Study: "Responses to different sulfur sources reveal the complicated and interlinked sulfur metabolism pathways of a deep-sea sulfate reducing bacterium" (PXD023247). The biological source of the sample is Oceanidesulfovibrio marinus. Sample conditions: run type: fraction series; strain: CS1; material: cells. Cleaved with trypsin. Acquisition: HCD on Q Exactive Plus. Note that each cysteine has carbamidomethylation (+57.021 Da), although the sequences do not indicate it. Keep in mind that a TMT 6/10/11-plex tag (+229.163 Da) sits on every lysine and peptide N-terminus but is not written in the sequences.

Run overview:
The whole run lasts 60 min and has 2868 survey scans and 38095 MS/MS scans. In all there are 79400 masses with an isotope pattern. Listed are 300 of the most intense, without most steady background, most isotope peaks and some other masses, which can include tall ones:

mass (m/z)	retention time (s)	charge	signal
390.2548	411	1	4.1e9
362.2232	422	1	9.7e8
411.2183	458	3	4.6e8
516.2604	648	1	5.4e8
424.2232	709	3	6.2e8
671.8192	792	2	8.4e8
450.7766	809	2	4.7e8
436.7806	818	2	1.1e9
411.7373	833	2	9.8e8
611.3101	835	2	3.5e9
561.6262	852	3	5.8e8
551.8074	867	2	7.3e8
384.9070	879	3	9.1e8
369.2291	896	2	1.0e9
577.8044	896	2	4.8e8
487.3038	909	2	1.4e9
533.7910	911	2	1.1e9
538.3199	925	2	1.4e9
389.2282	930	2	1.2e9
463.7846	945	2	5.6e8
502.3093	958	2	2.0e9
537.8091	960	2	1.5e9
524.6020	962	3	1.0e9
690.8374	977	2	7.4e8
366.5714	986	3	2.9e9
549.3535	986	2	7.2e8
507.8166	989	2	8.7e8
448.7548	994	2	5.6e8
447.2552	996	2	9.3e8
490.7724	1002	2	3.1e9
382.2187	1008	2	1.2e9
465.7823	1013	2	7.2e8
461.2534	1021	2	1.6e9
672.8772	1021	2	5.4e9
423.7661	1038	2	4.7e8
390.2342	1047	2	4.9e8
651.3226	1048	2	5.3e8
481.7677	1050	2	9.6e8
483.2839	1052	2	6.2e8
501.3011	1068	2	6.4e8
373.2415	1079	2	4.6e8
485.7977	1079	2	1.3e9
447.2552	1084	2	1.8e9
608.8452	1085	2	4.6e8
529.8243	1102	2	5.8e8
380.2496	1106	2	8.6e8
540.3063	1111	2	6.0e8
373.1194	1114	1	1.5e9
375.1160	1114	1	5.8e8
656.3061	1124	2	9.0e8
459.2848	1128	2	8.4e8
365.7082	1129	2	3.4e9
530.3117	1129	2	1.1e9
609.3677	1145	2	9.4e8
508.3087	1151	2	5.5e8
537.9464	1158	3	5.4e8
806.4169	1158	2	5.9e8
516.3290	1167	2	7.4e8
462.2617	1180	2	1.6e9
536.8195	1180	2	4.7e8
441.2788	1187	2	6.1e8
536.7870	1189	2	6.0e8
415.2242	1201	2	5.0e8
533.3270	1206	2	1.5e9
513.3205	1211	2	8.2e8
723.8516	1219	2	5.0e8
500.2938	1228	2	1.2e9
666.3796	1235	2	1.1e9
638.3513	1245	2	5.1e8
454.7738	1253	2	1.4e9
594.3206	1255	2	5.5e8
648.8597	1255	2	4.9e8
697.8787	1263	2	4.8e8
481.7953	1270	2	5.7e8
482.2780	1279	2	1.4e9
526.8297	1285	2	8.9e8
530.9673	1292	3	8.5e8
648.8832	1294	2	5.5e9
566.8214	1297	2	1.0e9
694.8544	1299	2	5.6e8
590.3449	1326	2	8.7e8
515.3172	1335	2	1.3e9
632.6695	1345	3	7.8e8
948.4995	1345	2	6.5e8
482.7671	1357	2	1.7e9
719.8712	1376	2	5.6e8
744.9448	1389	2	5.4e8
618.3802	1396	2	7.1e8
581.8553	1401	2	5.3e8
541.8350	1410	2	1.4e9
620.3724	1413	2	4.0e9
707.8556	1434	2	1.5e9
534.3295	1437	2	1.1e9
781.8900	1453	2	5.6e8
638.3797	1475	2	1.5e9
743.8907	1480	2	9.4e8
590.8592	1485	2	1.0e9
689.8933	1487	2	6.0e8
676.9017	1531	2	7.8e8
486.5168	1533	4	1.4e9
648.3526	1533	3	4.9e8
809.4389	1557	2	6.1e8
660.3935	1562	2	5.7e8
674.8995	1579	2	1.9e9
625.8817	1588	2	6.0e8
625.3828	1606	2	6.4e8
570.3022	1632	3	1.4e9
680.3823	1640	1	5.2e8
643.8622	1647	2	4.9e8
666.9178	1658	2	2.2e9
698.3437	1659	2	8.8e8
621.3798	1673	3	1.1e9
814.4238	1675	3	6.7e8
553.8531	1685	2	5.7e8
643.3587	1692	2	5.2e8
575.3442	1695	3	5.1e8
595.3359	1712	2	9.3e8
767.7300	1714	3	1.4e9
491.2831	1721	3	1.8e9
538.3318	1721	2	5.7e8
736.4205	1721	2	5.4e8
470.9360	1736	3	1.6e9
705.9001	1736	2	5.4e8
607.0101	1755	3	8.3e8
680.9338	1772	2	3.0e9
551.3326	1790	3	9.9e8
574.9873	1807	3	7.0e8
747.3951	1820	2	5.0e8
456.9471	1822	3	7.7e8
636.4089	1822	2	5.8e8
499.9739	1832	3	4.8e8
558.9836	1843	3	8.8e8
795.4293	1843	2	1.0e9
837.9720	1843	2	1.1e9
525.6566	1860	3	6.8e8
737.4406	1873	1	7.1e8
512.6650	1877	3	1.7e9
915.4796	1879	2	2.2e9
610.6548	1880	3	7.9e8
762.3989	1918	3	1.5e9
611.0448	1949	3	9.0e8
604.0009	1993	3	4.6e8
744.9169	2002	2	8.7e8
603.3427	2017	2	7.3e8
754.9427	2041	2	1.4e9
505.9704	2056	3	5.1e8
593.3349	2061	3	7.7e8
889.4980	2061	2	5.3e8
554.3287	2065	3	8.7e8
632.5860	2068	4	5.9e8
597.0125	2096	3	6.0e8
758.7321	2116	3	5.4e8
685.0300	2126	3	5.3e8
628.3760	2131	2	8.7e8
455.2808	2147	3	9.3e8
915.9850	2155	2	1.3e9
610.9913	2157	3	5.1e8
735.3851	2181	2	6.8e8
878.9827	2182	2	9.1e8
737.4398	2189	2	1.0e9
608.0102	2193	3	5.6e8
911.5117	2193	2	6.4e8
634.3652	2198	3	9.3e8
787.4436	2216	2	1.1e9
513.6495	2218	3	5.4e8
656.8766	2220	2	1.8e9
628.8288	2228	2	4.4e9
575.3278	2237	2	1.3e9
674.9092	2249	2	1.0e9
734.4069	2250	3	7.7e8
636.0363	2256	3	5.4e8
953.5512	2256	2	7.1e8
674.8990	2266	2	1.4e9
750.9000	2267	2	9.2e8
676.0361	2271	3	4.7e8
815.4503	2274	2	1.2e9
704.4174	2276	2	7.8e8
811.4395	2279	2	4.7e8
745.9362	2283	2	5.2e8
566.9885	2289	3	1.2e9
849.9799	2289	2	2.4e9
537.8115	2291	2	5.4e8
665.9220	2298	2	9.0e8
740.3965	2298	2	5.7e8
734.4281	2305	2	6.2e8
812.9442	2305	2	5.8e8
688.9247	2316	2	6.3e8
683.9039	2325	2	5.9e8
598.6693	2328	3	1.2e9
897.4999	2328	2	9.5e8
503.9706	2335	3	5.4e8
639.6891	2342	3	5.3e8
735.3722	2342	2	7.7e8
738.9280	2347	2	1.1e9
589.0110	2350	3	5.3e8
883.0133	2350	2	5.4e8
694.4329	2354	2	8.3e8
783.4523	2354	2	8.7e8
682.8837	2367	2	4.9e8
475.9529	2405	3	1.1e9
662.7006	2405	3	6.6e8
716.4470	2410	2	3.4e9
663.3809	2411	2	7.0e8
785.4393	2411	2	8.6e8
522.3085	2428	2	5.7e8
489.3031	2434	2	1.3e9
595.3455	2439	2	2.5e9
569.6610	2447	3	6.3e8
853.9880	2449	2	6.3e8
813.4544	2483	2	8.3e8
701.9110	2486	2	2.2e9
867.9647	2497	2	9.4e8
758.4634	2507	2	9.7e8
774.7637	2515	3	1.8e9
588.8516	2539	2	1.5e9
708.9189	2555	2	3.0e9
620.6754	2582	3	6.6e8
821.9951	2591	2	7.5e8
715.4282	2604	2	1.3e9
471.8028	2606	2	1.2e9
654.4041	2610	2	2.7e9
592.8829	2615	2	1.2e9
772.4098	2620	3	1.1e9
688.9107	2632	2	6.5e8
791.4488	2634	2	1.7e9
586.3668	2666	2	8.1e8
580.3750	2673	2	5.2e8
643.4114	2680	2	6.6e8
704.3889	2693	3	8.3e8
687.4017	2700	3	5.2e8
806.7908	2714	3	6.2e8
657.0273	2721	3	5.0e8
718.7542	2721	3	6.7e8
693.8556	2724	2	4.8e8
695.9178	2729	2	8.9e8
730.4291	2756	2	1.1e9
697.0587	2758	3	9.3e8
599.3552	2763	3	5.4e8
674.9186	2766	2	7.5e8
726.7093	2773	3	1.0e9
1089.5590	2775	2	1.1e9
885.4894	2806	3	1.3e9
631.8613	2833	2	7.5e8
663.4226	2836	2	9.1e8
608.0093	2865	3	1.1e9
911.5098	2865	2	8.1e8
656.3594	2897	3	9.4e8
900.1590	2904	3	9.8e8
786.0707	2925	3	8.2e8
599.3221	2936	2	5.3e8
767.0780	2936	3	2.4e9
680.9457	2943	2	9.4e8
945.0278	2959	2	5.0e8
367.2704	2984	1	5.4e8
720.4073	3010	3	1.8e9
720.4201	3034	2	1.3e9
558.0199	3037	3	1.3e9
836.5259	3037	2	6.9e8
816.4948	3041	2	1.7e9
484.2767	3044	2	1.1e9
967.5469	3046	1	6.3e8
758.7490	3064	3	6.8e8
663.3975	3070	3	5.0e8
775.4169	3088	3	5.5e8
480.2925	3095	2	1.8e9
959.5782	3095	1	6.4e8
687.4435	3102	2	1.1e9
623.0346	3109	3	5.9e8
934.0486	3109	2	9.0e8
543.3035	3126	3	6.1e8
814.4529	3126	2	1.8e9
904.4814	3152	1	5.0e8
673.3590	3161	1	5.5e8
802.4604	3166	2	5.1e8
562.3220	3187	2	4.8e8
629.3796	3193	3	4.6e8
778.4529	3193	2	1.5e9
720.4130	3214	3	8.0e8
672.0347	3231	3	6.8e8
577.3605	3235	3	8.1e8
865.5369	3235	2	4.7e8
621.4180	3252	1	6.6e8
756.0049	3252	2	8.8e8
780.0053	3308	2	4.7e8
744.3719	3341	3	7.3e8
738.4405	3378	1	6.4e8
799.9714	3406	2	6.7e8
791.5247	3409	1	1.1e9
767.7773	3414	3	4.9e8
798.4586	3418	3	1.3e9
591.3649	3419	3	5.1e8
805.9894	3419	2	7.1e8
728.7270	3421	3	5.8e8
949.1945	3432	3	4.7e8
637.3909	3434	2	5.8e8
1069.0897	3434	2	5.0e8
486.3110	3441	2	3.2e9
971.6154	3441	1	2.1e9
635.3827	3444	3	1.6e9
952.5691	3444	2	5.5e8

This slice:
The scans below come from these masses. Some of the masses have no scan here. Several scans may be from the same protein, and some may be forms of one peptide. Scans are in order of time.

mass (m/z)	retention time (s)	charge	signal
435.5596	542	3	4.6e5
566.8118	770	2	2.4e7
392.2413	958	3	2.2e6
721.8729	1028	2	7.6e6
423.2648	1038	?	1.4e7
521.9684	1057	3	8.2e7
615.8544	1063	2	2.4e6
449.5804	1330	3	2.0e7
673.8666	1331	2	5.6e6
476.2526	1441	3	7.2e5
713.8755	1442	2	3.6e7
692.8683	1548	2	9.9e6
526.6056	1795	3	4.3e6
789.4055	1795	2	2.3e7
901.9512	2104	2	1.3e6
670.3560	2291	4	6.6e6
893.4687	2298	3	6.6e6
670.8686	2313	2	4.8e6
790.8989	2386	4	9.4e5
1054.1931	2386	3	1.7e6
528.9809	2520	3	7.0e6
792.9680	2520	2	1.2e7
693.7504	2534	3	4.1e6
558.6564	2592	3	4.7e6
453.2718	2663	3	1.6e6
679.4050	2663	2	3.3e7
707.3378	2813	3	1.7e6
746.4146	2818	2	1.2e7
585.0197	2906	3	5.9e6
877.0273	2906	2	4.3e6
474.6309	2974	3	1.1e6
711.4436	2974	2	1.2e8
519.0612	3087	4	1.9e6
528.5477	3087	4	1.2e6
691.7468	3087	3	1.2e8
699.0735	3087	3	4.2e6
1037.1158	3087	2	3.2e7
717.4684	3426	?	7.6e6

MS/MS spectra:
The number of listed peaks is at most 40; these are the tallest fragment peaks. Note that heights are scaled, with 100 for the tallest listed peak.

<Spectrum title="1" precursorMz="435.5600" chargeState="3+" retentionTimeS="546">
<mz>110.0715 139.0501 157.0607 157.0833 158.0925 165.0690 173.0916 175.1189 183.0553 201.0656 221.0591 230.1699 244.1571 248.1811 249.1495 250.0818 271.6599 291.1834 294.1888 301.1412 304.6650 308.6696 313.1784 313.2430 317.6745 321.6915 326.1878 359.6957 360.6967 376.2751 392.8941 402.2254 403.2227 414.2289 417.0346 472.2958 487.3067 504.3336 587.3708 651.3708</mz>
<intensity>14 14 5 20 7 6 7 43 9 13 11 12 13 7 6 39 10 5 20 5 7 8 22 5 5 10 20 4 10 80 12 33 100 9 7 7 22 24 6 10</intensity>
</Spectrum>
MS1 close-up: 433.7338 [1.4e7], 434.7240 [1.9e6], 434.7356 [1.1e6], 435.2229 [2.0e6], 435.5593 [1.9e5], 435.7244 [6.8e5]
Proposed sequence: IEHM(ox)QM(ox)VR, probability 90%
Source protein: Amidohydrolase (E8L03_07510, A0ABX6NFH0)
Fragment assignments:
175.12	y1+
472.30	b2+
158.09	y1-NH3+
414.23	precursor-CH4SO+++
110.07	imm H
230.17	intact tag

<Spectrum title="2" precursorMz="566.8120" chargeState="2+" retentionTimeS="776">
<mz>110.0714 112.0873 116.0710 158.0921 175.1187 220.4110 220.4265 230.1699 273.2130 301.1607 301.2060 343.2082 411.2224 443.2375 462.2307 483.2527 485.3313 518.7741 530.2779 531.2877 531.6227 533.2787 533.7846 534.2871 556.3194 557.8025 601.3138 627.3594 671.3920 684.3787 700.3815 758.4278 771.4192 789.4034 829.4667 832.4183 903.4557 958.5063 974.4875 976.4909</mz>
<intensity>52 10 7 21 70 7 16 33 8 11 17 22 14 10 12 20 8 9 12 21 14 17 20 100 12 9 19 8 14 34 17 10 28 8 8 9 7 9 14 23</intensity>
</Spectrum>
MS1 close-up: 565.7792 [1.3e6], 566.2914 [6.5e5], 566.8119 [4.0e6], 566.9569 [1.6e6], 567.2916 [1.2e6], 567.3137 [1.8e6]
Proposed sequence: ALAGESAER, probability 99%
Source protein: Amidohydrolase (E8L03_07510, A0ABX6NFH0)
Fragment assignments:
175.12	y1+
462.23	y4+
832.42	y8+
301.21	b1+
485.33	b3+
671.39	b5+
758.43	b6+
829.47	b7+
958.51	b8+
158.09	y1-NH3+
273.21	a1+
557.80	precursor-H2O++
112.09	imm R-NH3
230.17	intact tag

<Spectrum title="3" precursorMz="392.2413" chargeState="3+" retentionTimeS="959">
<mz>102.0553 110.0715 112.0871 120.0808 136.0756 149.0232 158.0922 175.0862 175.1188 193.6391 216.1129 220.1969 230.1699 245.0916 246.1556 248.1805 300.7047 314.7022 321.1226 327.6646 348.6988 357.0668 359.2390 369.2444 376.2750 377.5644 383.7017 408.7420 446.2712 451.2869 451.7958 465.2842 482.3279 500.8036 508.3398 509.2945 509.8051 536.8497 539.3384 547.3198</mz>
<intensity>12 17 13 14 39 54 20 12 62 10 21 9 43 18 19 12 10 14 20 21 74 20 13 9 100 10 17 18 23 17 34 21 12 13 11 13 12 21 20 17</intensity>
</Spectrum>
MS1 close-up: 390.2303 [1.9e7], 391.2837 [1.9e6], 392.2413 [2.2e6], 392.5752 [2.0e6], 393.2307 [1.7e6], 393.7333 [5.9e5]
Proposed sequence: RLETSLAR, probability 99%
Source protein: Amino acid ABC transporter permease (E8L03_20115, A0ABX6NMH4)
Fragment assignments:
175.12	y1+
246.16	y2+
359.24	y3+
446.27	y4+
547.32	y5+
193.64	b1++
314.70	b3++
408.74	b5++
465.28	b6++
500.80	b7++
158.09	y1-NH3+
482.33	b2-NH3+
102.06	imm E
112.09	imm R-NH3
230.17	intact tag

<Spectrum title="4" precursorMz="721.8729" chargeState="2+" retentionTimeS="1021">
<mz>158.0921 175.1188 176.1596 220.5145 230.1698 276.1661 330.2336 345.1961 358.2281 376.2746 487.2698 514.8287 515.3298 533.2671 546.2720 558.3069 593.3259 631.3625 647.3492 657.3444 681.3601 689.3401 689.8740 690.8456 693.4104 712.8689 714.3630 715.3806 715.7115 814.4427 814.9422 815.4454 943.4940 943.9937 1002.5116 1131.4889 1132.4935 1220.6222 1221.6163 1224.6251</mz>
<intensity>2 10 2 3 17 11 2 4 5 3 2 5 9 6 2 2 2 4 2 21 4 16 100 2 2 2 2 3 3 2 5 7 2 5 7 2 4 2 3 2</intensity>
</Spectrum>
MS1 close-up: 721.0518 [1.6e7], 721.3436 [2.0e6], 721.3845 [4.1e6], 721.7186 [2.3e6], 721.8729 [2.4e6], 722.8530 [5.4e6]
Proposed sequence: DNSITM(ox)CK, probability 90%
Source protein: Uncharacterized protein (E8L03_00555, A0ABX6NCG7)
Fragment assignments:
376.27	y1+
345.20	b1+
546.27	b3+
689.87	precursor-CH4SO++
712.87	precursor-H2O++
230.17	intact tag

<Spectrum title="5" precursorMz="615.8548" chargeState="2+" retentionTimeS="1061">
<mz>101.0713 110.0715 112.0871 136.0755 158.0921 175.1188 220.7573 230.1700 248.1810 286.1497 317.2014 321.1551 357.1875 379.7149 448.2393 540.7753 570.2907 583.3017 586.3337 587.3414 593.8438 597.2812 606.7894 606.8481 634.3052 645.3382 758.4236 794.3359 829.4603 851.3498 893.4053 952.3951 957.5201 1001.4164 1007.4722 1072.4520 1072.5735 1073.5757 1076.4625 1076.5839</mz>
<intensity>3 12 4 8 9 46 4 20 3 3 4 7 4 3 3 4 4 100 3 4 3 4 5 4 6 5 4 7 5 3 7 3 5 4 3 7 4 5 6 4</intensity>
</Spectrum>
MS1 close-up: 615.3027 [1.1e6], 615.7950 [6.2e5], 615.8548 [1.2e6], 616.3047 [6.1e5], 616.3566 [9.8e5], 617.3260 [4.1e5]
Proposed sequence: GTEQLAQVR, probability 99%
Source protein: Transcription-repair-coupling factor (mfd, A0ABX6NC67)
Fragment assignments:
175.12	y1+
645.34	b4+
758.42	b5+
829.46	b6+
957.52	b7+
158.09	y1-NH3+
606.85	precursor-H2O++
101.07	imm Q
112.09	imm R-NH3
230.17	intact tag
Likely interfering peptide: SMGECVYR, charge 2, m/z 615.79; its peaks: b2+ 448.24, y4+ 597.28, b4+ 634.31, b5+ 794.34, b6+ 893.41

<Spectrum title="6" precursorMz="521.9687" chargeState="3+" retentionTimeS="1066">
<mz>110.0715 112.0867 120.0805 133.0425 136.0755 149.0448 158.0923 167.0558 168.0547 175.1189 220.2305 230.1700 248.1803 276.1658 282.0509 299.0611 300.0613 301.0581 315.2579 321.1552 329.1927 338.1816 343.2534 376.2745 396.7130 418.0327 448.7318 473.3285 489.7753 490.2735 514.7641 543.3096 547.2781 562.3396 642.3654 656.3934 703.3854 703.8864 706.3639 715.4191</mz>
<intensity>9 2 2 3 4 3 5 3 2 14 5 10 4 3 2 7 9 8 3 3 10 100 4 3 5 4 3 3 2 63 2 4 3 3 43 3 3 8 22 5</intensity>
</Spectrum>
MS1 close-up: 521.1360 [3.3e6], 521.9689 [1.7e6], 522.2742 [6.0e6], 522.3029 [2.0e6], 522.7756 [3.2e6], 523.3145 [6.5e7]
Proposed sequence: YENRPLGEK, probability 40%
Source protein: galactitol 2-dehydrogenase (DQK91_11140, A0A6P1ZHL5), if the peptide is right
Fragment assignments:
376.27	y1+
562.34	y3+
396.71	b4++
112.09	imm R-NH3
136.08	imm Y
230.17	intact tag

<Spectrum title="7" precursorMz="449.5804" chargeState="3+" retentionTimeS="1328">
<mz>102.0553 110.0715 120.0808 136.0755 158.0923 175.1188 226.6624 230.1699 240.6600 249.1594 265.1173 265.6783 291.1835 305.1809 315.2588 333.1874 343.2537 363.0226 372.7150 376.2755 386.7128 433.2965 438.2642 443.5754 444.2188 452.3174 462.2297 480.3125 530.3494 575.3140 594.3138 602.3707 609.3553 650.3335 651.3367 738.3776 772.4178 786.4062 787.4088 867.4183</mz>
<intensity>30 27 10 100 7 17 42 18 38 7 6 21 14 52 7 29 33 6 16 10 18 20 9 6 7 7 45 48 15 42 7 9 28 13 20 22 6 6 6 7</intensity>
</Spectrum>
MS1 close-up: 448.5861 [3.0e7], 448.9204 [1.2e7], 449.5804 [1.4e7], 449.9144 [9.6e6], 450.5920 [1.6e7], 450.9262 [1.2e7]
Proposed sequence: LHEYLESAR, probability 99%
Source protein: EAL domain-containing protein (E8L03_15820, A0ABX6NI41)
Fragment assignments:
175.12	y1+
333.19	y3+
462.23	y4+
575.31	y5+
738.38	y6+
867.42	y7+
343.25	b1+
480.31	b2+
240.66	b2++
609.36	b3+
305.18	b3++
772.42	b4+
386.71	b4++
158.09	y1-NH3+
444.22	y4-H2O+
315.26	a1+
452.32	a2+
443.58	precursor-H2O+++
102.06	imm E
110.07	imm H
136.08	imm Y
230.17	intact tag

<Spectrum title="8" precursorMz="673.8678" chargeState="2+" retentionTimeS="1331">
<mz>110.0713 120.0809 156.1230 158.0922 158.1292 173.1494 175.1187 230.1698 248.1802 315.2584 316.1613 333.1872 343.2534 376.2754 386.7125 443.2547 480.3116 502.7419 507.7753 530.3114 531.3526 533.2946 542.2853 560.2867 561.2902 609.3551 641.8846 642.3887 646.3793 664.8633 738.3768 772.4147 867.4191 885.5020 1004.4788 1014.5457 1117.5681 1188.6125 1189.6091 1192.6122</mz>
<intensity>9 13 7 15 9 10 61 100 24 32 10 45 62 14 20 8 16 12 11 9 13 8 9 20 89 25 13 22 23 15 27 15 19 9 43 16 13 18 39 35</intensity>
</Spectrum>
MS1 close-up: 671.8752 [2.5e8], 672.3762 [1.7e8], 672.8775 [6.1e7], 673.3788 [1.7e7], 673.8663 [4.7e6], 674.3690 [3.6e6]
The same neutral mass as scan 7, at another charge and at about the same time. Recurring here: that scan's b2+, b3+, b4+, b4++, y1+, y3+, y6+ and y7+.
Proposed sequence: LHEYLESAR, probability 99%
Source protein: EAL domain-containing protein (E8L03_15820, A0ABX6NI41)
Fragment assignments:
175.12	y1+
333.19	y3+
738.38	y6+
867.42	y7+
1004.48	y8+
502.74	y8++
343.25	b1+
480.31	b2+
609.36	b3+
772.41	b4+
386.71	b4++
885.50	b5+
443.25	b5++
1014.55	b6+
507.78	b6++
158.09	y1-NH3+
316.16	y3-NH3+
542.29	b7-H2O++
315.26	a1+
664.86	precursor-H2O++
110.07	imm H
230.17	intact tag

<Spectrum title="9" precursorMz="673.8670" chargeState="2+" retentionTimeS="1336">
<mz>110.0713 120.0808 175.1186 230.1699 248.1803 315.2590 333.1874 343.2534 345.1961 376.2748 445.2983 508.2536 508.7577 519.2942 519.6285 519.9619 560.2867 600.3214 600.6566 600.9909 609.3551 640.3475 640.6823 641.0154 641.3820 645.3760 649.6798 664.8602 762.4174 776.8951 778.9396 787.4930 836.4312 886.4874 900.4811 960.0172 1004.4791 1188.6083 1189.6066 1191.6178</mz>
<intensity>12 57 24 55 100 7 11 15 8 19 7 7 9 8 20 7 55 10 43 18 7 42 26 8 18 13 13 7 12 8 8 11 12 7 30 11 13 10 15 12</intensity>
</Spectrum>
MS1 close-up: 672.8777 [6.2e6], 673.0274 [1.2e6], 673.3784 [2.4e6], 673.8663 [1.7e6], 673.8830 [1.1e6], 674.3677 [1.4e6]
Same neutral mass as scan 7, in a different charge state and at about the same time. Recurring here: that scan's b1+, b3+, y1+ and y3+.
Proposed sequence: LHEYLESAR, probability 90%
Source protein: EAL domain-containing protein (E8L03_15820, A0ABX6NI41)
Fragment assignments:
175.12	y1+
333.19	y3+
1004.48	y8+
343.25	b1+
609.36	b3+
315.26	a1+
664.86	precursor-H2O++
110.07	imm H
230.17	intact tag

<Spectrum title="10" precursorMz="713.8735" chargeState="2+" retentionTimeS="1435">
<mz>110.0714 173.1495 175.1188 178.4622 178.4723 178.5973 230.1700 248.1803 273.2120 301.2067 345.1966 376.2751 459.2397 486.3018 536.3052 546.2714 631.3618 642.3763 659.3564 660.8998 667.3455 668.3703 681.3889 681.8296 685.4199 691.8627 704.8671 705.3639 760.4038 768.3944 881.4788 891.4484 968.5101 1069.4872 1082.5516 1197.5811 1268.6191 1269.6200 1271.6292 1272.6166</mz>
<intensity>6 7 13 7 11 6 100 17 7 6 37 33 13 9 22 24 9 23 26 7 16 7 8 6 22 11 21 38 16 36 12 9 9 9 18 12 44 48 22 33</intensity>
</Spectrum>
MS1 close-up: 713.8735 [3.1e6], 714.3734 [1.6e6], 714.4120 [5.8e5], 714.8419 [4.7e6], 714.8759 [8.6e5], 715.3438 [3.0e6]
Against scan 4, this peptide measures about 16.00 Da lighter. Shared peaks include that scan's b1+, b3+ and y1+.
Proposed sequence: DNSITMCK, probability 99%
Source protein: Uncharacterized protein (E8L03_00555, A0ABX6NCG7)
Fragment assignments:
376.28	y1+
536.31	y2+
667.35	y3+
768.39	y4+
881.48	y5+
968.51	y6+
1082.55	y7+
345.20	b1+
459.24	b2+
546.27	b3+
659.36	b4+
760.40	b5+
891.45	b6+
631.36	a4+
704.87	precursor-H2O++
705.36	precursor-NH3++
230.17	intact tag

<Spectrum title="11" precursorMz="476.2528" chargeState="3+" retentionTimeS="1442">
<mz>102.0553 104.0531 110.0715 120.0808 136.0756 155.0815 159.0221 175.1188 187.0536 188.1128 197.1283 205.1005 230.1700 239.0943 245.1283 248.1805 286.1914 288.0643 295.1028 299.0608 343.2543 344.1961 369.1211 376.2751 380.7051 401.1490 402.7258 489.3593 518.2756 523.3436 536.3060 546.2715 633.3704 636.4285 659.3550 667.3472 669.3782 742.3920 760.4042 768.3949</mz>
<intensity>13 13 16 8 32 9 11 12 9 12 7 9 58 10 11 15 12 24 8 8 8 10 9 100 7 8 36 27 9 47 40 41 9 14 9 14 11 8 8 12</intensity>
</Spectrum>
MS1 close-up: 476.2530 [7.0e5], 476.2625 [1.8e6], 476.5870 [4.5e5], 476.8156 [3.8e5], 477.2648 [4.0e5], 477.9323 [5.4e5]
Same neutral mass as scan 10, at another charge and at about the same time. Recurring here: that scan's b3+, b4+, b5+, y1+, y2+, y3+ and y4+.
Proposed sequence: DNSITMCK, probability 99%
Source protein: Uncharacterized protein (E8L03_00555, A0ABX6NCG7)
Fragment assignments:
376.28	y1+
536.31	y2+
667.35	y3+
768.39	y4+
546.27	b3+
659.36	b4+
760.40	b5+
742.39	b5-H2O+
518.28	a3+
104.05	imm M
230.17	intact tag

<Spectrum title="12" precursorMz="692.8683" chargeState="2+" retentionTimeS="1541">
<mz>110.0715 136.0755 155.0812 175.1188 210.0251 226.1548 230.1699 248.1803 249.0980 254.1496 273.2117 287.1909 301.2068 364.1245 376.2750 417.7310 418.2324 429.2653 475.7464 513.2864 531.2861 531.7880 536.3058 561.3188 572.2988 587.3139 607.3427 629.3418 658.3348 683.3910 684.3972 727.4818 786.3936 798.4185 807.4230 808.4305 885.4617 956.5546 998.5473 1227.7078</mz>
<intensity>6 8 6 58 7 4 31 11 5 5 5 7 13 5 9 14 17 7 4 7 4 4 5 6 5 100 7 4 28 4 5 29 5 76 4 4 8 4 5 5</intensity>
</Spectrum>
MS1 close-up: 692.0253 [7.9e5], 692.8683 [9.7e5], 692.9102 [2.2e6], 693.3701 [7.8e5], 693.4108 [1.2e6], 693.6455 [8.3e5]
Proposed sequence: GPEGIDPSLDR, probability 65%
Source protein: Transcription-repair-coupling factor (mfd, A0ABX6NC67), if the peptide is right
Fragment assignments:
175.12	y1+
587.31	y5+
287.19	b1+
513.29	b3+
683.39	b5+
798.42	b6+
230.17	intact tag

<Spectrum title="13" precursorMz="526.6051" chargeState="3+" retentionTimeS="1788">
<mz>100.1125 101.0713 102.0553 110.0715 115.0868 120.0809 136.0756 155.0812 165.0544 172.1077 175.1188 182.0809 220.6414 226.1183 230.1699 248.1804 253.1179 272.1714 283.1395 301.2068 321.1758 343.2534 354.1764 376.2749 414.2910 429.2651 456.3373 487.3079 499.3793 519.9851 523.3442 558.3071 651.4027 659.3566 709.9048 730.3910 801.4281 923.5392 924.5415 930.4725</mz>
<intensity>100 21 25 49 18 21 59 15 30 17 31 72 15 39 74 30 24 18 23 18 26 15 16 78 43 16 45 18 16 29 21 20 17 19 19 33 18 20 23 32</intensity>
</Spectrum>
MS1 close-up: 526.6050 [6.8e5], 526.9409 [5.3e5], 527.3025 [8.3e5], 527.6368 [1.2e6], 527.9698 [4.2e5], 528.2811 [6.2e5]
Proposed sequence: AQETAAEIGPQAY, probability 99%
Source protein: galactitol 2-dehydrogenase (DQK91_11140, A0A6P1ZHL5)
Fragment assignments:
182.08	y1+
253.12	y2+
301.21	b1+
429.27	b2+
558.31	b3+
659.36	b4+
730.39	b5+
801.43	b6+
930.47	b7+
283.14	internal GPQ
354.18	internal GPQA
101.07	imm Q
102.06	imm E
136.08	imm Y
230.17	intact tag

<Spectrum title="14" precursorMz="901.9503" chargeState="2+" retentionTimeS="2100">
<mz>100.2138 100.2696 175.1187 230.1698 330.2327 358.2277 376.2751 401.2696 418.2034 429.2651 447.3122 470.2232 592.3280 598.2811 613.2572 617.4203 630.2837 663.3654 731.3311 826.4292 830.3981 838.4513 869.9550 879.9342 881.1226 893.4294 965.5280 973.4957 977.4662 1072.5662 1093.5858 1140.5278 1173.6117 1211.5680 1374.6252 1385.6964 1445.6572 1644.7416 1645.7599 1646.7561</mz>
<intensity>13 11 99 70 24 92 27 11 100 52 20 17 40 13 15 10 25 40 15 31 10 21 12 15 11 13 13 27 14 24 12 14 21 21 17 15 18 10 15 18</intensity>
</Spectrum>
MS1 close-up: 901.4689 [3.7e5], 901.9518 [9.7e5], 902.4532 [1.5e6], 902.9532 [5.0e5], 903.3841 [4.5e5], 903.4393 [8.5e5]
Proposed sequence: QAYAYFVTPDQDR, probability 99%
Source protein: Transcription-repair-coupling factor (mfd, A0ABX6NC67)
Fragment assignments:
175.12	y1+
418.20	y3+
630.28	y5+
731.33	y6+
830.40	y7+
977.47	y8+
1140.53	y9+
1211.57	y10+
1374.63	y11+
1445.66	y12+
358.23	b1+
429.27	b2+
592.33	b3+
663.37	b4+
826.43	b5+
973.50	b6+
1072.57	b7+
1173.61	b8+
1385.70	b10+
613.26	y5-NH3+
330.23	a1+
401.27	a2+
893.43	precursor-NH3++
230.17	intact tag

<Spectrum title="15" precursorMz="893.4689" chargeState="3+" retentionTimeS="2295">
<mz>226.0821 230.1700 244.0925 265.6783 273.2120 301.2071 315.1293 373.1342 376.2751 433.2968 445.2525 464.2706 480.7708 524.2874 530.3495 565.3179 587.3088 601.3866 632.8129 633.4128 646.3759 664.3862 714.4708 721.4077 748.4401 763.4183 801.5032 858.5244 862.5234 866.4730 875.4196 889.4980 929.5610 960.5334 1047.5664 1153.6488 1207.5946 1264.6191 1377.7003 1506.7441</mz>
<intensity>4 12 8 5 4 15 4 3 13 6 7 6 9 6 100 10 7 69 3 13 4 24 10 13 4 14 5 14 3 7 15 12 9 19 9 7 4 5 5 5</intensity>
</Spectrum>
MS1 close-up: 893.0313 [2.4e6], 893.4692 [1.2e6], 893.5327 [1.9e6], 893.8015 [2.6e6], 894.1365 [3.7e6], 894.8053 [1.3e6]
Proposed sequence: AYTVGPAASCGLENEAGSIAPGK, probability 99%
Source protein: Amidohydrolase (E8L03_07510, A0ABX6NFH0)
Fragment assignments:
376.28	y1+
433.30	y2+
530.35	y3+
265.68	y3++
601.39	y4+
714.47	y5+
801.50	y6+
858.52	y7+
929.56	y8+
301.21	b1+
464.27	b2+
565.32	b3+
664.39	b4+
721.41	b5+
889.50	b7+
960.53	b8+
1047.57	b9+
1207.59	b10+
1264.62	b11+
1377.70	b12+
1506.74	b13+
646.38	b4-H2O+
273.21	a1+
226.08	internal EN-H2O
244.09	internal EN
315.13	internal NEA
373.13	internal ENE
230.17	intact tag

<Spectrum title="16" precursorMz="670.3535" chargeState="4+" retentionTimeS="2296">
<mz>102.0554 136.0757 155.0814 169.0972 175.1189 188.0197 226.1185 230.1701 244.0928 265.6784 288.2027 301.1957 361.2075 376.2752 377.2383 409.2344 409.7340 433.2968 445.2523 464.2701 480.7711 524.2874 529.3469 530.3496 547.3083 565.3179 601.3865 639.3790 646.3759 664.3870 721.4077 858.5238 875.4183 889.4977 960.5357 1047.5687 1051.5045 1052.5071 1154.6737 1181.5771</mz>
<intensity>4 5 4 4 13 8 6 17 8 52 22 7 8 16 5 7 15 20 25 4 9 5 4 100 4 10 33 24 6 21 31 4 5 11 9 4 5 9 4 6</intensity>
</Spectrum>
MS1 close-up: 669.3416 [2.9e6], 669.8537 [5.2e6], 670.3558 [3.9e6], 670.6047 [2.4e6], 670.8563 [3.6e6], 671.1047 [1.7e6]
Same neutral mass as scan 15, in a different charge state and at about the same time. Shared peaks include scan 15's b8+, b9+, y1+, y2+, y3+, y3++, y4+ and y7+.
Proposed sequence: AYTVGPAASCGLENEAGSIAPGK, probability 99%
Source protein: Amidohydrolase (E8L03_07510, A0ABX6NFH0)
Fragment assignments:
376.28	y1+
433.30	y2+
530.35	y3+
265.68	y3++
601.39	y4+
301.20	y4++
858.52	y7+
464.27	b2+
565.32	b3+
664.39	b4+
721.41	b5+
889.50	b7+
960.54	b8+
1047.57	b9+
547.31	b3-H2O+
646.38	b4-H2O+
155.08	internal GP
169.10	internal PA
226.12	internal GPA
244.09	internal EN
102.06	imm E
136.08	imm Y
230.17	intact tag

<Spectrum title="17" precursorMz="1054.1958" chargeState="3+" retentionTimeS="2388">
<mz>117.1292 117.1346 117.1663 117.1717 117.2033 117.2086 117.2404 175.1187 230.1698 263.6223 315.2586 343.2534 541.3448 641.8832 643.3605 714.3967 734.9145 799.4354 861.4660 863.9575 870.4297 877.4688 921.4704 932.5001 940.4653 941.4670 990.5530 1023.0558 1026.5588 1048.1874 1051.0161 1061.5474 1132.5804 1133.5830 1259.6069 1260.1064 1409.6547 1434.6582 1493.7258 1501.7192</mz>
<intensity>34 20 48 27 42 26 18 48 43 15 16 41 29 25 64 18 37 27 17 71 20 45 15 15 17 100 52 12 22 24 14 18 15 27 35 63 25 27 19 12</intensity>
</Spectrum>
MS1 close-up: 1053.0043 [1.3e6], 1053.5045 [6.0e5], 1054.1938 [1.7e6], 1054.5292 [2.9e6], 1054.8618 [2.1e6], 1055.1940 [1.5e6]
Proposed sequence: LGGADAFAEEEDEEGETVSAGGLRPVVAR, probability 90%
Source protein: Transcription-repair-coupling factor (mfd, A0ABX6NC67)
Fragment assignments:
175.12	y1+
541.34	y5+
641.88	y13++
734.91	y15++
799.44	y16++
863.96	y17++
921.47	y18++
1259.61	y24++
1409.65	y28++
343.25	b1+
643.36	b5+
714.40	b6+
861.47	b7+
932.50	b8+
1061.55	b9+
1434.66	b12+
1493.73	b28++
315.26	a1+
1048.19	precursor-H2O+++
230.17	intact tag
1260.11	y24++ iso1

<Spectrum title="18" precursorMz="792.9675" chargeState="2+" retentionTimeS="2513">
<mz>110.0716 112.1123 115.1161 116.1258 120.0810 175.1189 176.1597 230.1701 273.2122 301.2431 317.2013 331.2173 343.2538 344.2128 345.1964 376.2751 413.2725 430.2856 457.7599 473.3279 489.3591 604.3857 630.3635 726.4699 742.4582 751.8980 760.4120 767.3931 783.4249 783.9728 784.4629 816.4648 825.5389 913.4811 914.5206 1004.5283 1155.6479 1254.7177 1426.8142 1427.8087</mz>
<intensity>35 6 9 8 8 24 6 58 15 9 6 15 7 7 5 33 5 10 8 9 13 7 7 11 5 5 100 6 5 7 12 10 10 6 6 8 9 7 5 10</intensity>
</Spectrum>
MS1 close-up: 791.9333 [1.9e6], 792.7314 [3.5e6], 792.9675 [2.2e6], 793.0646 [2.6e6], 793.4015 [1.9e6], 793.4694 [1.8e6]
Proposed sequence: TVAENVALALQAR, probability 99%
Source protein: Cell division ATP-binding protein FtsE (DQK91_04035, A0A6P1ZNH4)
Fragment assignments:
175.12	y1+
742.46	y7+
1155.65	y11+
1254.72	y12+
331.22	b1+
430.29	b2+
630.36	b4+
914.52	b7+
473.33	a3+
230.17	intact tag

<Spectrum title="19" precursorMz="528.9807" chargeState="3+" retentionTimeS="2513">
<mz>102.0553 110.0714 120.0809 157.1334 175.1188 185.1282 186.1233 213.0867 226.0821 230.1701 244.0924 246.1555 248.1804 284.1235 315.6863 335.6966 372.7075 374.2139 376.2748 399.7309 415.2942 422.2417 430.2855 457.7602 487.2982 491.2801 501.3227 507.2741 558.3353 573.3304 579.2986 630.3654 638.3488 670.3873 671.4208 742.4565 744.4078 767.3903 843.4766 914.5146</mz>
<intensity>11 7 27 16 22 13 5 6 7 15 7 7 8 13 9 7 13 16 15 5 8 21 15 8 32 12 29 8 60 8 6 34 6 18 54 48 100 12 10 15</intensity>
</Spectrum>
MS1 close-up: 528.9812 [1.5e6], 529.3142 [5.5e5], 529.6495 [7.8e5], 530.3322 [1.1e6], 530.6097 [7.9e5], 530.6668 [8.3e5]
Same neutral mass as scan 18, in a different charge state and at about the same time. The peaks in common include scan 18's b2+, b4+, b7+, y1+ and y7+.
Proposed sequence: TVAENVALALQAR, probability 99%
Source protein: Cell division ATP-binding protein FtsE (DQK91_04035, A0A6P1ZNH4)
Fragment assignments:
175.12	y1+
246.16	y2+
374.21	y3+
487.30	y4+
558.34	y5+
671.42	y6+
742.46	y7+
430.29	b2+
501.32	b3+
630.37	b4+
744.41	b5+
843.48	b6+
914.51	b7+
157.13	internal AL-CO
185.13	internal AL
226.08	internal EN-H2O
244.09	internal EN
102.06	imm E
230.17	intact tag

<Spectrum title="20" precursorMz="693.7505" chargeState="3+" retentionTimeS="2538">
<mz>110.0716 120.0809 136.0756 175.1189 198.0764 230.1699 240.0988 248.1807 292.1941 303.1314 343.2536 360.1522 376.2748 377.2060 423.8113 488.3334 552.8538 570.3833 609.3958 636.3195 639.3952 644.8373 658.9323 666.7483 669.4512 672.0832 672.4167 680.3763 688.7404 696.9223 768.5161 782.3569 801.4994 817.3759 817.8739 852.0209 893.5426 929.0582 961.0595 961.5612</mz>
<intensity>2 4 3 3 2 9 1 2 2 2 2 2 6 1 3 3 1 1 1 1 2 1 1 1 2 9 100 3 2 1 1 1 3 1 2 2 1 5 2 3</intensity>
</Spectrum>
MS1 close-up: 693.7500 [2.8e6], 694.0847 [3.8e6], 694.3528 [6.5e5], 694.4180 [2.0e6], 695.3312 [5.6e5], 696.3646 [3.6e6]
Proposed sequence: M(ox)TGVEVLEEIKK, probability 90%
Source protein: Response regulator (DQK91_21260, A0A6P1Z9X3)
Fragment assignments:
376.27	y1+
423.81	y3++
488.33	y4++
552.85	y5++
609.40	y6++
658.93	y7++
801.50	y10++
852.02	y11++
377.21	b1+
672.42	precursor-CH4SO+++
230.17	intact tag

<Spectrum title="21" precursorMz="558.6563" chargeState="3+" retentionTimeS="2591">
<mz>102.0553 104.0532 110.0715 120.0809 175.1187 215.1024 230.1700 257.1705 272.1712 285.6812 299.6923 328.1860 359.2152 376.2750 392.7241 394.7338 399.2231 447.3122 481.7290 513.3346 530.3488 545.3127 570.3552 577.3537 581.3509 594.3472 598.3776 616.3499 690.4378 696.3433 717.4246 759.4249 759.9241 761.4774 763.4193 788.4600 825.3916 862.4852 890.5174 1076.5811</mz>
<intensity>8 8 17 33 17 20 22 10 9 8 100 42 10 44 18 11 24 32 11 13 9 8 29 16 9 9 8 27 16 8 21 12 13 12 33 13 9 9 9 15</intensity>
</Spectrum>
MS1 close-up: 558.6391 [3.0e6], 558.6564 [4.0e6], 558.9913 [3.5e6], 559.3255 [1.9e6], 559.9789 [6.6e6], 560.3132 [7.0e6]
Proposed sequence: FLSLAEADGLRPR, probability 99%
Source protein: Transcription-repair-coupling factor (mfd, A0ABX6NC67)
Fragment assignments:
175.12	y1+
272.17	y2+
598.38	y5+
299.69	y5++
392.72	y7++
577.35	b3+
690.44	b4+
761.48	b5+
890.52	b6+
1076.58	b8+
581.35	y5-NH3+
102.06	imm E
120.08	imm F
230.17	intact tag
Likely interfering peptide: VSEAFVSMM(ox)AK, charge 3, m/z 558.64; its peaks: y1+ 376.28, y2+ 447.31, b3+ 545.31, y3+ 594.35, b4+ 616.35, b5+ 763.42, b6+ 862.49

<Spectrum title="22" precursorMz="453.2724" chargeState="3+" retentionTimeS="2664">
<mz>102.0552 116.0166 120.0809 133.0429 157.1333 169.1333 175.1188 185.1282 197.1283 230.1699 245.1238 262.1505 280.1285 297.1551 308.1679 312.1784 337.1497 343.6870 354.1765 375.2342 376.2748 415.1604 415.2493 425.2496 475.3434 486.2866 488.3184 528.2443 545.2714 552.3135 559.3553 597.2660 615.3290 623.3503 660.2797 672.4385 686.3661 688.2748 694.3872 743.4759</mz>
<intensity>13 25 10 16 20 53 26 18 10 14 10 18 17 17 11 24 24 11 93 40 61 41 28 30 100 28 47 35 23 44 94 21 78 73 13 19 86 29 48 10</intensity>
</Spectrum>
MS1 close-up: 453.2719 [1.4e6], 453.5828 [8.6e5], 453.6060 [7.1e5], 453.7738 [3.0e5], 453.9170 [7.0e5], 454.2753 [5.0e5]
Proposed sequence: NAAEAIALLSR, probability 99%
Source protein: HD family phosphohydrolase (DQK91_17935, A0A6P1ZDN7)
Fragment assignments:
175.12	y1+
262.15	y2+
375.23	y3+
488.32	y4+
559.36	y5+
672.44	y6+
743.48	y7+
415.25	b2+
486.29	b3+
615.33	b4+
686.37	b5+
245.12	y2-NH3+
102.06	imm E
230.17	intact tag

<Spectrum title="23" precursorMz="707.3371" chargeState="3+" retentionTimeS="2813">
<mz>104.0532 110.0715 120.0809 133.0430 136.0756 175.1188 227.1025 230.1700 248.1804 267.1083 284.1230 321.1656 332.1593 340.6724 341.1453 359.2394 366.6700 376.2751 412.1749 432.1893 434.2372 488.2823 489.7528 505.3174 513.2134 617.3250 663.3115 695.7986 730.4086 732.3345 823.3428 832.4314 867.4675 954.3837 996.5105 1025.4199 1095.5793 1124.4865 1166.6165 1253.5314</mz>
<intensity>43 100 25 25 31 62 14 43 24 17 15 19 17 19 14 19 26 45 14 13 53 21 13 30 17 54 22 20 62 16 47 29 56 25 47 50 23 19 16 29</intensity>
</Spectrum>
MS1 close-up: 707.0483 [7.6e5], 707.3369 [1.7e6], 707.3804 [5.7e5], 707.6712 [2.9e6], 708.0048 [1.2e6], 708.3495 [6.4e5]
Proposed sequence: SWCCMAVEHLEEAIR, probability 99%
Source protein: Amidohydrolase (E8L03_07510, A0ABX6NFH0)
Fragment assignments:
175.12	y1+
359.24	y3+
488.28	y4+
617.33	y5+
730.41	y6+
867.47	y7+
434.24	y7++
996.51	y8+
1095.58	y9+
1166.62	y10+
663.31	b3+
823.34	b4+
954.38	b5+
1025.42	b6+
1124.49	b7+
1253.53	b8+
695.80	b9++
489.75	y8-H2O++
267.11	internal EH
104.05	imm M
110.07	imm H
133.04	imm C(cam)
230.17	intact tag

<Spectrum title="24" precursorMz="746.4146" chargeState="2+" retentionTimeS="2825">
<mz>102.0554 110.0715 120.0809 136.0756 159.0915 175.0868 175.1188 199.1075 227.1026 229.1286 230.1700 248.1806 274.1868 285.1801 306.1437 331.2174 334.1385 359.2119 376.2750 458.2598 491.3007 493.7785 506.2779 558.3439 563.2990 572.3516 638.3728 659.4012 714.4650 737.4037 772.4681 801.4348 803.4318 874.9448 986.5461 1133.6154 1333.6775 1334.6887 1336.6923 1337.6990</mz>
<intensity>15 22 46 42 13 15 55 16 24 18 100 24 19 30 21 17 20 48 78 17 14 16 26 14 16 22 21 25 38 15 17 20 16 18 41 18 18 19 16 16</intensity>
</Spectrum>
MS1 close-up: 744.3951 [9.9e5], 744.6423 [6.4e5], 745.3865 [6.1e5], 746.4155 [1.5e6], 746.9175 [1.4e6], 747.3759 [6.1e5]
Proposed sequence: EFPVNVAMLSR, probability 70%
Source protein: Transcription-repair-coupling factor (mfd, A0ABX6NC67), if the peptide is right
Fragment assignments:
175.12	y1+
493.78	y9++
1133.62	y10+
359.21	b1+
506.28	b2+
986.55	b7+
331.22	a1+
737.40	precursor-H2O++
102.06	imm E
120.08	imm F
230.17	intact tag

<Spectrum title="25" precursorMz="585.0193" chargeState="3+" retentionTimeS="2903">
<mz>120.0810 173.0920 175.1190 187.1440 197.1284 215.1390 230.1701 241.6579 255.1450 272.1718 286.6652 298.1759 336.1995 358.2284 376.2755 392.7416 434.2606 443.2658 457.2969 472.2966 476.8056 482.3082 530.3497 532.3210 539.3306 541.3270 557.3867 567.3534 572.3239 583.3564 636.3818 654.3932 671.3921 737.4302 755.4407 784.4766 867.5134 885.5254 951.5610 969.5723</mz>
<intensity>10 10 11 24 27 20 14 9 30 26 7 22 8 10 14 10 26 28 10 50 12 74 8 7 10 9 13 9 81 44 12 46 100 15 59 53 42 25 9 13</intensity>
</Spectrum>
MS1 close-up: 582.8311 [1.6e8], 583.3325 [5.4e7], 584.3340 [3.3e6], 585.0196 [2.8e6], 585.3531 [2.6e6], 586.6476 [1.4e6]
Proposed sequence: QVDVLTLTATPIPR, probability 99%
Source protein: Transcription-repair-coupling factor (mfd, A0ABX6NC67)
Fragment assignments:
175.12	y1+
272.17	y2+
482.31	y4+
241.66	y4++
583.36	y5+
654.39	y6+
755.44	y7+
969.57	y9+
358.23	b1+
457.30	b2+
572.32	b3+
671.39	b4+
784.48	b5+
885.53	b6+
255.15	y2-NH3+
636.38	y6-H2O+
737.43	y7-H2O+
951.56	y9-H2O+
867.51	b6-H2O+
173.09	internal TA
187.14	internal LT-CO
197.13	internal LT-H2O
215.14	internal LT
230.17	intact tag

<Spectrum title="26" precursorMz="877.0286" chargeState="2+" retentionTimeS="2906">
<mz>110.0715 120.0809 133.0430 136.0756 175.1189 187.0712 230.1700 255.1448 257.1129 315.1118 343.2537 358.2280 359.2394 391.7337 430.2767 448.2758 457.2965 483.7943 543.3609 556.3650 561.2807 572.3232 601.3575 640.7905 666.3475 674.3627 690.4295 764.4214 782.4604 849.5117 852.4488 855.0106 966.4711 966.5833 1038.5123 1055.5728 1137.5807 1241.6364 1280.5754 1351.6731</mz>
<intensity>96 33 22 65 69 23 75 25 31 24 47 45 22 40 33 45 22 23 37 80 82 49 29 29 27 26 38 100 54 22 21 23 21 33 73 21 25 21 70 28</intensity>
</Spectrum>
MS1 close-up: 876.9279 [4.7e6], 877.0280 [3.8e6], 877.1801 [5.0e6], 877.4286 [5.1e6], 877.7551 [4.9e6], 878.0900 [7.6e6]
The same neutral mass as scan 25, at another charge and at about the same time. The peaks in common include scan 25's b1+, b2+, b3+ and y1+.
Proposed sequence: QVDVLTLTATPIPR, probability 90%
Source protein: Transcription-repair-coupling factor (mfd, A0ABX6NC67)
Fragment assignments:
175.12	y1+
358.23	b1+
457.30	b2+
572.32	b3+
255.14	y2-NH3+
230.17	intact tag
Likely interfering peptide: LVNPELAVFCHSGDGCNYGEGGNHFLAALR, charge 4, m/z 876.68; its peaks: y3+ 359.24, y4+ 430.28, y5+ 543.36, b3+ 556.37, y6+ 690.43, b5+ 782.46, b7+ 966.58, y10+ 1055.57, y12+ 1241.64

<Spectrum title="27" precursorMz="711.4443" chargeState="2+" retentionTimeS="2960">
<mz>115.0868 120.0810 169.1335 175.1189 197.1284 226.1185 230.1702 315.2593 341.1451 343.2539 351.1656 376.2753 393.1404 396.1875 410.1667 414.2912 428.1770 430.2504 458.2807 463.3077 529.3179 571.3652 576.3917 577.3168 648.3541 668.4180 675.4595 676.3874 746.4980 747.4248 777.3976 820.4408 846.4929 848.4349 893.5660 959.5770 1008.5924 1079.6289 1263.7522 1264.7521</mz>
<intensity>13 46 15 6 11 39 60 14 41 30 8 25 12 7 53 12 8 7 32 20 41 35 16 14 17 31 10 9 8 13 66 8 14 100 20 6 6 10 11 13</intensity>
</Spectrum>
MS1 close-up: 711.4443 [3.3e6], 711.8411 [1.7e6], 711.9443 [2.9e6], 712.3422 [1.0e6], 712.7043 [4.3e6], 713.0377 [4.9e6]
Proposed sequence: LADFAVLSK, probability 99%
Source protein: Amidohydrolase (E8L03_07510, A0ABX6NFH0)
Fragment assignments:
376.28	y1+
463.31	y2+
576.39	y3+
675.46	y4+
746.50	y5+
893.57	y6+
1008.59	y7+
1079.63	y8+
343.25	b1+
414.29	b2+
529.32	b3+
676.39	b4+
747.42	b5+
846.49	b6+
959.58	b7+
315.26	a1+
120.08	imm F
230.17	intact tag

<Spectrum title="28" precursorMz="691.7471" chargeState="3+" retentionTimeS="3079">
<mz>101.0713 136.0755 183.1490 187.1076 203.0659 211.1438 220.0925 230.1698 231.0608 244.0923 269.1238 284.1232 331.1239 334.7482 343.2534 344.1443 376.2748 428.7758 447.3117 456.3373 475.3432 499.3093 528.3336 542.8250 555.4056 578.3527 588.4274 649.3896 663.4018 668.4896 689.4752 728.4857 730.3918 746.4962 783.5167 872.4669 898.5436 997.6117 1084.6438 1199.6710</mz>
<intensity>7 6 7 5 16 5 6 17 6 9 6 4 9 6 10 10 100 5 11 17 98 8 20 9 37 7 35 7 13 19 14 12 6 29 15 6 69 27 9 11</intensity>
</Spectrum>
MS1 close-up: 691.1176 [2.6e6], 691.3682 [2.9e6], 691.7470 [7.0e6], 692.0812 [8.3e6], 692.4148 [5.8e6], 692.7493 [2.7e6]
Proposed sequence: IIVLDDVSDQGTLVK, probability 99%
Source protein: Response regulator (DQK91_21260, A0A6P1Z9X3)
Fragment assignments:
376.27	y1+
475.34	y2+
588.43	y3+
689.48	y4+
746.50	y5+
343.25	b1+
456.34	b2+
555.41	b3+
668.49	b4+
783.52	b5+
898.54	b6+
997.61	b7+
1084.64	b8+
1199.67	b9+
728.49	y5-H2O+
428.78	y6-H2O++
187.11	internal VS
203.07	internal SD
231.06	internal DD
244.09	internal DQ
331.12	internal SDQ
344.14	internal LDD
101.07	imm Q
230.17	intact tag

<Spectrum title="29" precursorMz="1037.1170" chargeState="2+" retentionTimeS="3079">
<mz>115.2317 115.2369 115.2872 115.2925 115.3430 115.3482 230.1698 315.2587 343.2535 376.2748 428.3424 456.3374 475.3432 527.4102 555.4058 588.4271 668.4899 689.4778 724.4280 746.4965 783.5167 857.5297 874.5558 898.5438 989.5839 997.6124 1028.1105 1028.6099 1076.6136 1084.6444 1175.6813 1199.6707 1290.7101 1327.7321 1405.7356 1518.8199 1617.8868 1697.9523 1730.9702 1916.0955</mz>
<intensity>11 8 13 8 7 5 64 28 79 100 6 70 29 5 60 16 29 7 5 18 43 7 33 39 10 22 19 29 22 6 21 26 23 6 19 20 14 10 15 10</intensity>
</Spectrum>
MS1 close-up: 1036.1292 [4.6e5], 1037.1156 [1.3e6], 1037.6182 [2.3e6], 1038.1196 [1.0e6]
The same neutral mass as scan 28, in a different charge state and at about the same time. Recurring here: that scan's b7+, b8+, b9+, y1+, y2+, y3+, y4+ and y5+.
Proposed sequence: IIVLDDVSDQGTLVK, probability 99%
Source protein: Response regulator (DQK91_21260, A0A6P1Z9X3)
Fragment assignments:
376.27	y1+
475.34	y2+
588.43	y3+
689.48	y4+
746.50	y5+
874.56	y6+
989.58	y7+
1076.61	y8+
1175.68	y9+
1290.71	y10+
1405.74	y11+
1518.82	y12+
1617.89	y13+
1730.97	y14+
343.25	b1+
456.34	b2+
555.41	b3+
668.49	b4+
783.52	b5+
898.54	b6+
997.61	b7+
1084.64	b8+
1199.67	b9+
1327.73	b10+
1697.95	b14+
857.53	y6-NH3+
315.26	a1+
428.34	a2+
527.41	a3+
1028.11	precursor-H2O++
230.17	intact tag
1028.61	precursor-H2O++ iso1

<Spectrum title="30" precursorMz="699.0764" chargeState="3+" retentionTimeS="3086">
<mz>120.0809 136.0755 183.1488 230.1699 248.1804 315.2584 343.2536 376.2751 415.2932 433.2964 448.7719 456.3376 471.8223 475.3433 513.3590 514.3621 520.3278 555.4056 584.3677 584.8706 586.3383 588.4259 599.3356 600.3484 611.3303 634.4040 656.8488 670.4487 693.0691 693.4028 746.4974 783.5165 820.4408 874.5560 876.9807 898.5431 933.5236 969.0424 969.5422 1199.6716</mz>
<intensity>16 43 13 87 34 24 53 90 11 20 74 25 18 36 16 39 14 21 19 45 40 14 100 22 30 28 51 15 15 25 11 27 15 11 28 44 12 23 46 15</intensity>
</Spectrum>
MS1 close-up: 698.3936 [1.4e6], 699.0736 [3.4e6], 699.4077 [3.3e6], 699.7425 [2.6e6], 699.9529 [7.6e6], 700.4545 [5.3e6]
Compared with scan 28, this peptide measures about 21.99 Da heavier. Shared peaks include that scan's b2+, b3+, b5+, b6+, y1+, y2+, y3+ and y5+.
Proposed sequence: IIVLDDVSDQGTLVK + a sodium ion in place of a proton (+21.982 Da) (site open), probability 90%
Source protein: Response regulator (DQK91_21260, A0A6P1Z9X3)
Fragment assignments:
376.28	y1+
475.34	y2+
588.43	y3+
746.50	y5+
874.56	y6+
599.34	y9++
656.85	y10++
820.44	y13++
876.98	y14++
343.25	b1+
456.34	b2+
555.41	b3+
783.52	b5+
898.54	b6+
315.26	a1+
693.07	precursor-H2O+++
230.17	intact tag
693.40	precursor-H2O+++ iso1

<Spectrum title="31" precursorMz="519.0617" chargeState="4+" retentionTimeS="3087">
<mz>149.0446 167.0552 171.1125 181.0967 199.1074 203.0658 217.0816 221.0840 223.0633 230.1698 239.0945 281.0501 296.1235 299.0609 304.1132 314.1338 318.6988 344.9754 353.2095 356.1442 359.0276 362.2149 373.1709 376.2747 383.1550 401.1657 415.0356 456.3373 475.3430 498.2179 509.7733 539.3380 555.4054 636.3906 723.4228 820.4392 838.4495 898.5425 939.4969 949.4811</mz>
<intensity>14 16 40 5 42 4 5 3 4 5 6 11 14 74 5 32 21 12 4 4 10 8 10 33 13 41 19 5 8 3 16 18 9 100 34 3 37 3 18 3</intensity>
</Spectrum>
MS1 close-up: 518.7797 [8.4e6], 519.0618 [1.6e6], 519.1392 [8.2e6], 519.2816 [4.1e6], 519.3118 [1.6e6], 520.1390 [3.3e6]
The same neutral mass as scan 29, in a different charge state and at about the same time. Recurring here: that scan's b2+, b3+, b6+, y1+ and y2+.
Proposed sequence: IIVLDDVSDQGTLVK, probability 90%
Source protein: Response regulator (DQK91_21260, A0A6P1Z9X3)
Fragment assignments:
376.27	y1+
475.34	y2+
456.34	b2+
555.41	b3+
898.54	b6+
230.17	intact tag

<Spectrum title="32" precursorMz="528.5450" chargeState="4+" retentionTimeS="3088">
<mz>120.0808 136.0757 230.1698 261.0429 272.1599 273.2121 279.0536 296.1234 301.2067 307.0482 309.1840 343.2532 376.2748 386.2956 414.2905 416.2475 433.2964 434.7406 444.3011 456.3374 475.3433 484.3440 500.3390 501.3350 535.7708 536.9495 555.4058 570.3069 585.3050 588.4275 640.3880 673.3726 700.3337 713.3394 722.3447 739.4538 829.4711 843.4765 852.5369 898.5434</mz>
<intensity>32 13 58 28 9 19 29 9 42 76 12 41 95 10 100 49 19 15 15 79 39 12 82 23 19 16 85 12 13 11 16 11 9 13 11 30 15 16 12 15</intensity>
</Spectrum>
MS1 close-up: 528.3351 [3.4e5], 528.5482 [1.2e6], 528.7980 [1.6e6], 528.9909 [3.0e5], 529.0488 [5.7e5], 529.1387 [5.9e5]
Compared with scan 28, this peptide measures about 37.93 Da heavier. The peaks in common include scan 28's b1+, b2+, b3+, b6+, y1+, y2+ and y3+.
Proposed sequence: IIVLDDVSDQGTLVK and a calcium ion in place of two protons (+37.947 Da), position not fixed by the fragments, probability 90%
Source protein: Response regulator (DQK91_21260, A0A6P1Z9X3)
Fragment assignments:
376.27	y1+
475.34	y2+
588.43	y3+
722.34	y11++
343.25	b1+
456.34	b2+
555.41	b3+
898.54	b6+
713.34	y11-H2O++
272.16	internal GTL
230.17	intact tag

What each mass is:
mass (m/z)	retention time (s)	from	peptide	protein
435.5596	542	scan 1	IEHM(ox)QM(ox)VR	Amidohydrolase (A0ABX6NFH0)
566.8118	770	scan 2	ALAGESAER	Amidohydrolase (A0ABX6NFH0)
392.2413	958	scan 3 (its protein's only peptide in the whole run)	RLETSLAR	Amino acid ABC transporter permease (A0ABX6NMH4) (rests on one peptide)
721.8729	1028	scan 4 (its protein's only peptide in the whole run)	DNSITM(ox)CK	Uncharacterized protein (A0ABX6NCG7) (rests on one peptide)
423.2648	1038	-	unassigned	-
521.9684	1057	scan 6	YENRPLGEK (only a guess)	galactitol 2-dehydrogenase (A0A6P1ZHL5), if the peptide is right
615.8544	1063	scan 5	GTEQLAQVR	mfd
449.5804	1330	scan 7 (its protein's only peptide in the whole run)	LHEYLESAR	EAL domain-containing protein (A0ABX6NI41) (rests on one peptide)
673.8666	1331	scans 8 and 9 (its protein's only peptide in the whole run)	LHEYLESAR	EAL domain-containing protein (A0ABX6NI41) (rests on one peptide)
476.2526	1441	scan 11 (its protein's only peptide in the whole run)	DNSITMCK	Uncharacterized protein (A0ABX6NCG7) (rests on one peptide)
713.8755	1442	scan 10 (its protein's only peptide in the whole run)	DNSITMCK	Uncharacterized protein (A0ABX6NCG7) (rests on one peptide)
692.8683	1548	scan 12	GPEGIDPSLDR (uncertain)	mfd, if the peptide is right
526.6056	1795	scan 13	AQETAAEIGPQAY	galactitol 2-dehydrogenase (A0A6P1ZHL5)
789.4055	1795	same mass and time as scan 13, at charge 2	AQETAAEIGPQAY	galactitol 2-dehydrogenase (A0A6P1ZHL5)
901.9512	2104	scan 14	QAYAYFVTPDQDR	mfd
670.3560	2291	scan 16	AYTVGPAASCGLENEAGSIAPGK	Amidohydrolase (A0ABX6NFH0)
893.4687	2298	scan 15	AYTVGPAASCGLENEAGSIAPGK	Amidohydrolase (A0ABX6NFH0)
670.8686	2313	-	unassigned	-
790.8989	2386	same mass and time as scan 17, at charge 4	LGGADAFAEEEDEEGETVSAGGLRPVVAR	mfd
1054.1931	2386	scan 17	LGGADAFAEEEDEEGETVSAGGLRPVVAR	mfd
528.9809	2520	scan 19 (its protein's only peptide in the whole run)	TVAENVALALQAR	Cell division ATP-binding protein FtsE (A0A6P1ZNH4) (rests on one peptide)
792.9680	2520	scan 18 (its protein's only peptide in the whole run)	TVAENVALALQAR	Cell division ATP-binding protein FtsE (A0A6P1ZNH4) (rests on one peptide)
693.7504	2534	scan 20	M(ox)TGVEVLEEIKK	Response regulator (A0A6P1Z9X3)
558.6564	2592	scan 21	FLSLAEADGLRPR	mfd
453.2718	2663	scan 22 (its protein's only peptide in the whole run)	NAAEAIALLSR	HD family phosphohydrolase (A0A6P1ZDN7) (rests on one peptide)
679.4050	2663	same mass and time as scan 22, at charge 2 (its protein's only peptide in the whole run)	NAAEAIALLSR	HD family phosphohydrolase (A0A6P1ZDN7) (rests on one peptide)
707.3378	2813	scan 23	SWCCMAVEHLEEAIR	Amidohydrolase (A0ABX6NFH0)
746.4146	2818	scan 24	EFPVNVAMLSR (uncertain)	mfd, if the peptide is right
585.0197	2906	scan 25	QVDVLTLTATPIPR	mfd
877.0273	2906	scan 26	QVDVLTLTATPIPR	mfd
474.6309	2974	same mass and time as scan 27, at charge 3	LADFAVLSK	Amidohydrolase (A0ABX6NFH0)
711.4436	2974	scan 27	LADFAVLSK	Amidohydrolase (A0ABX6NFH0)
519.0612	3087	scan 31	IIVLDDVSDQGTLVK	Response regulator (A0A6P1Z9X3)
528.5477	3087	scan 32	IIVLDDVSDQGTLVK with a calcium ion in place of two protons (+37.947 Da) (unlocalised)	Response regulator (A0A6P1Z9X3)
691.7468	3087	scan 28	IIVLDDVSDQGTLVK	Response regulator (A0A6P1Z9X3)
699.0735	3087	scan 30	IIVLDDVSDQGTLVK + a sodium ion in place of a proton (+21.982 Da) (site open)	Response regulator (A0A6P1Z9X3)
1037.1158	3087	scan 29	IIVLDDVSDQGTLVK	Response regulator (A0A6P1Z9X3)
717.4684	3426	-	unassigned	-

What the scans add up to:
- Scans 1, 2, 15, 16, 23 and 27: 5 peptides of Amidohydrolase (E8L03_07510, A0ABX6NFH0). These scans cover residues 42-50, 253-267, 368-375 and 477-508 of its 538 residues.
- Scans 5, 14, 17, 21, 25 and 26: 5 peptides of Transcription-repair-coupling factor (mfd, A0ABX6NC67). These scans cover residues 47-55, 317-345, 436-448, 779-792 and 940-952 of its 1180 residues. Scans 12 and 24 may belong here too.
- Scans 20, 28, 29, 30, 31 and 32: 2 peptides of Response regulator (DQK91_21260, A0A6P1Z9X3). These scans cover residues 4-18 and 58-69 of its 119 residues.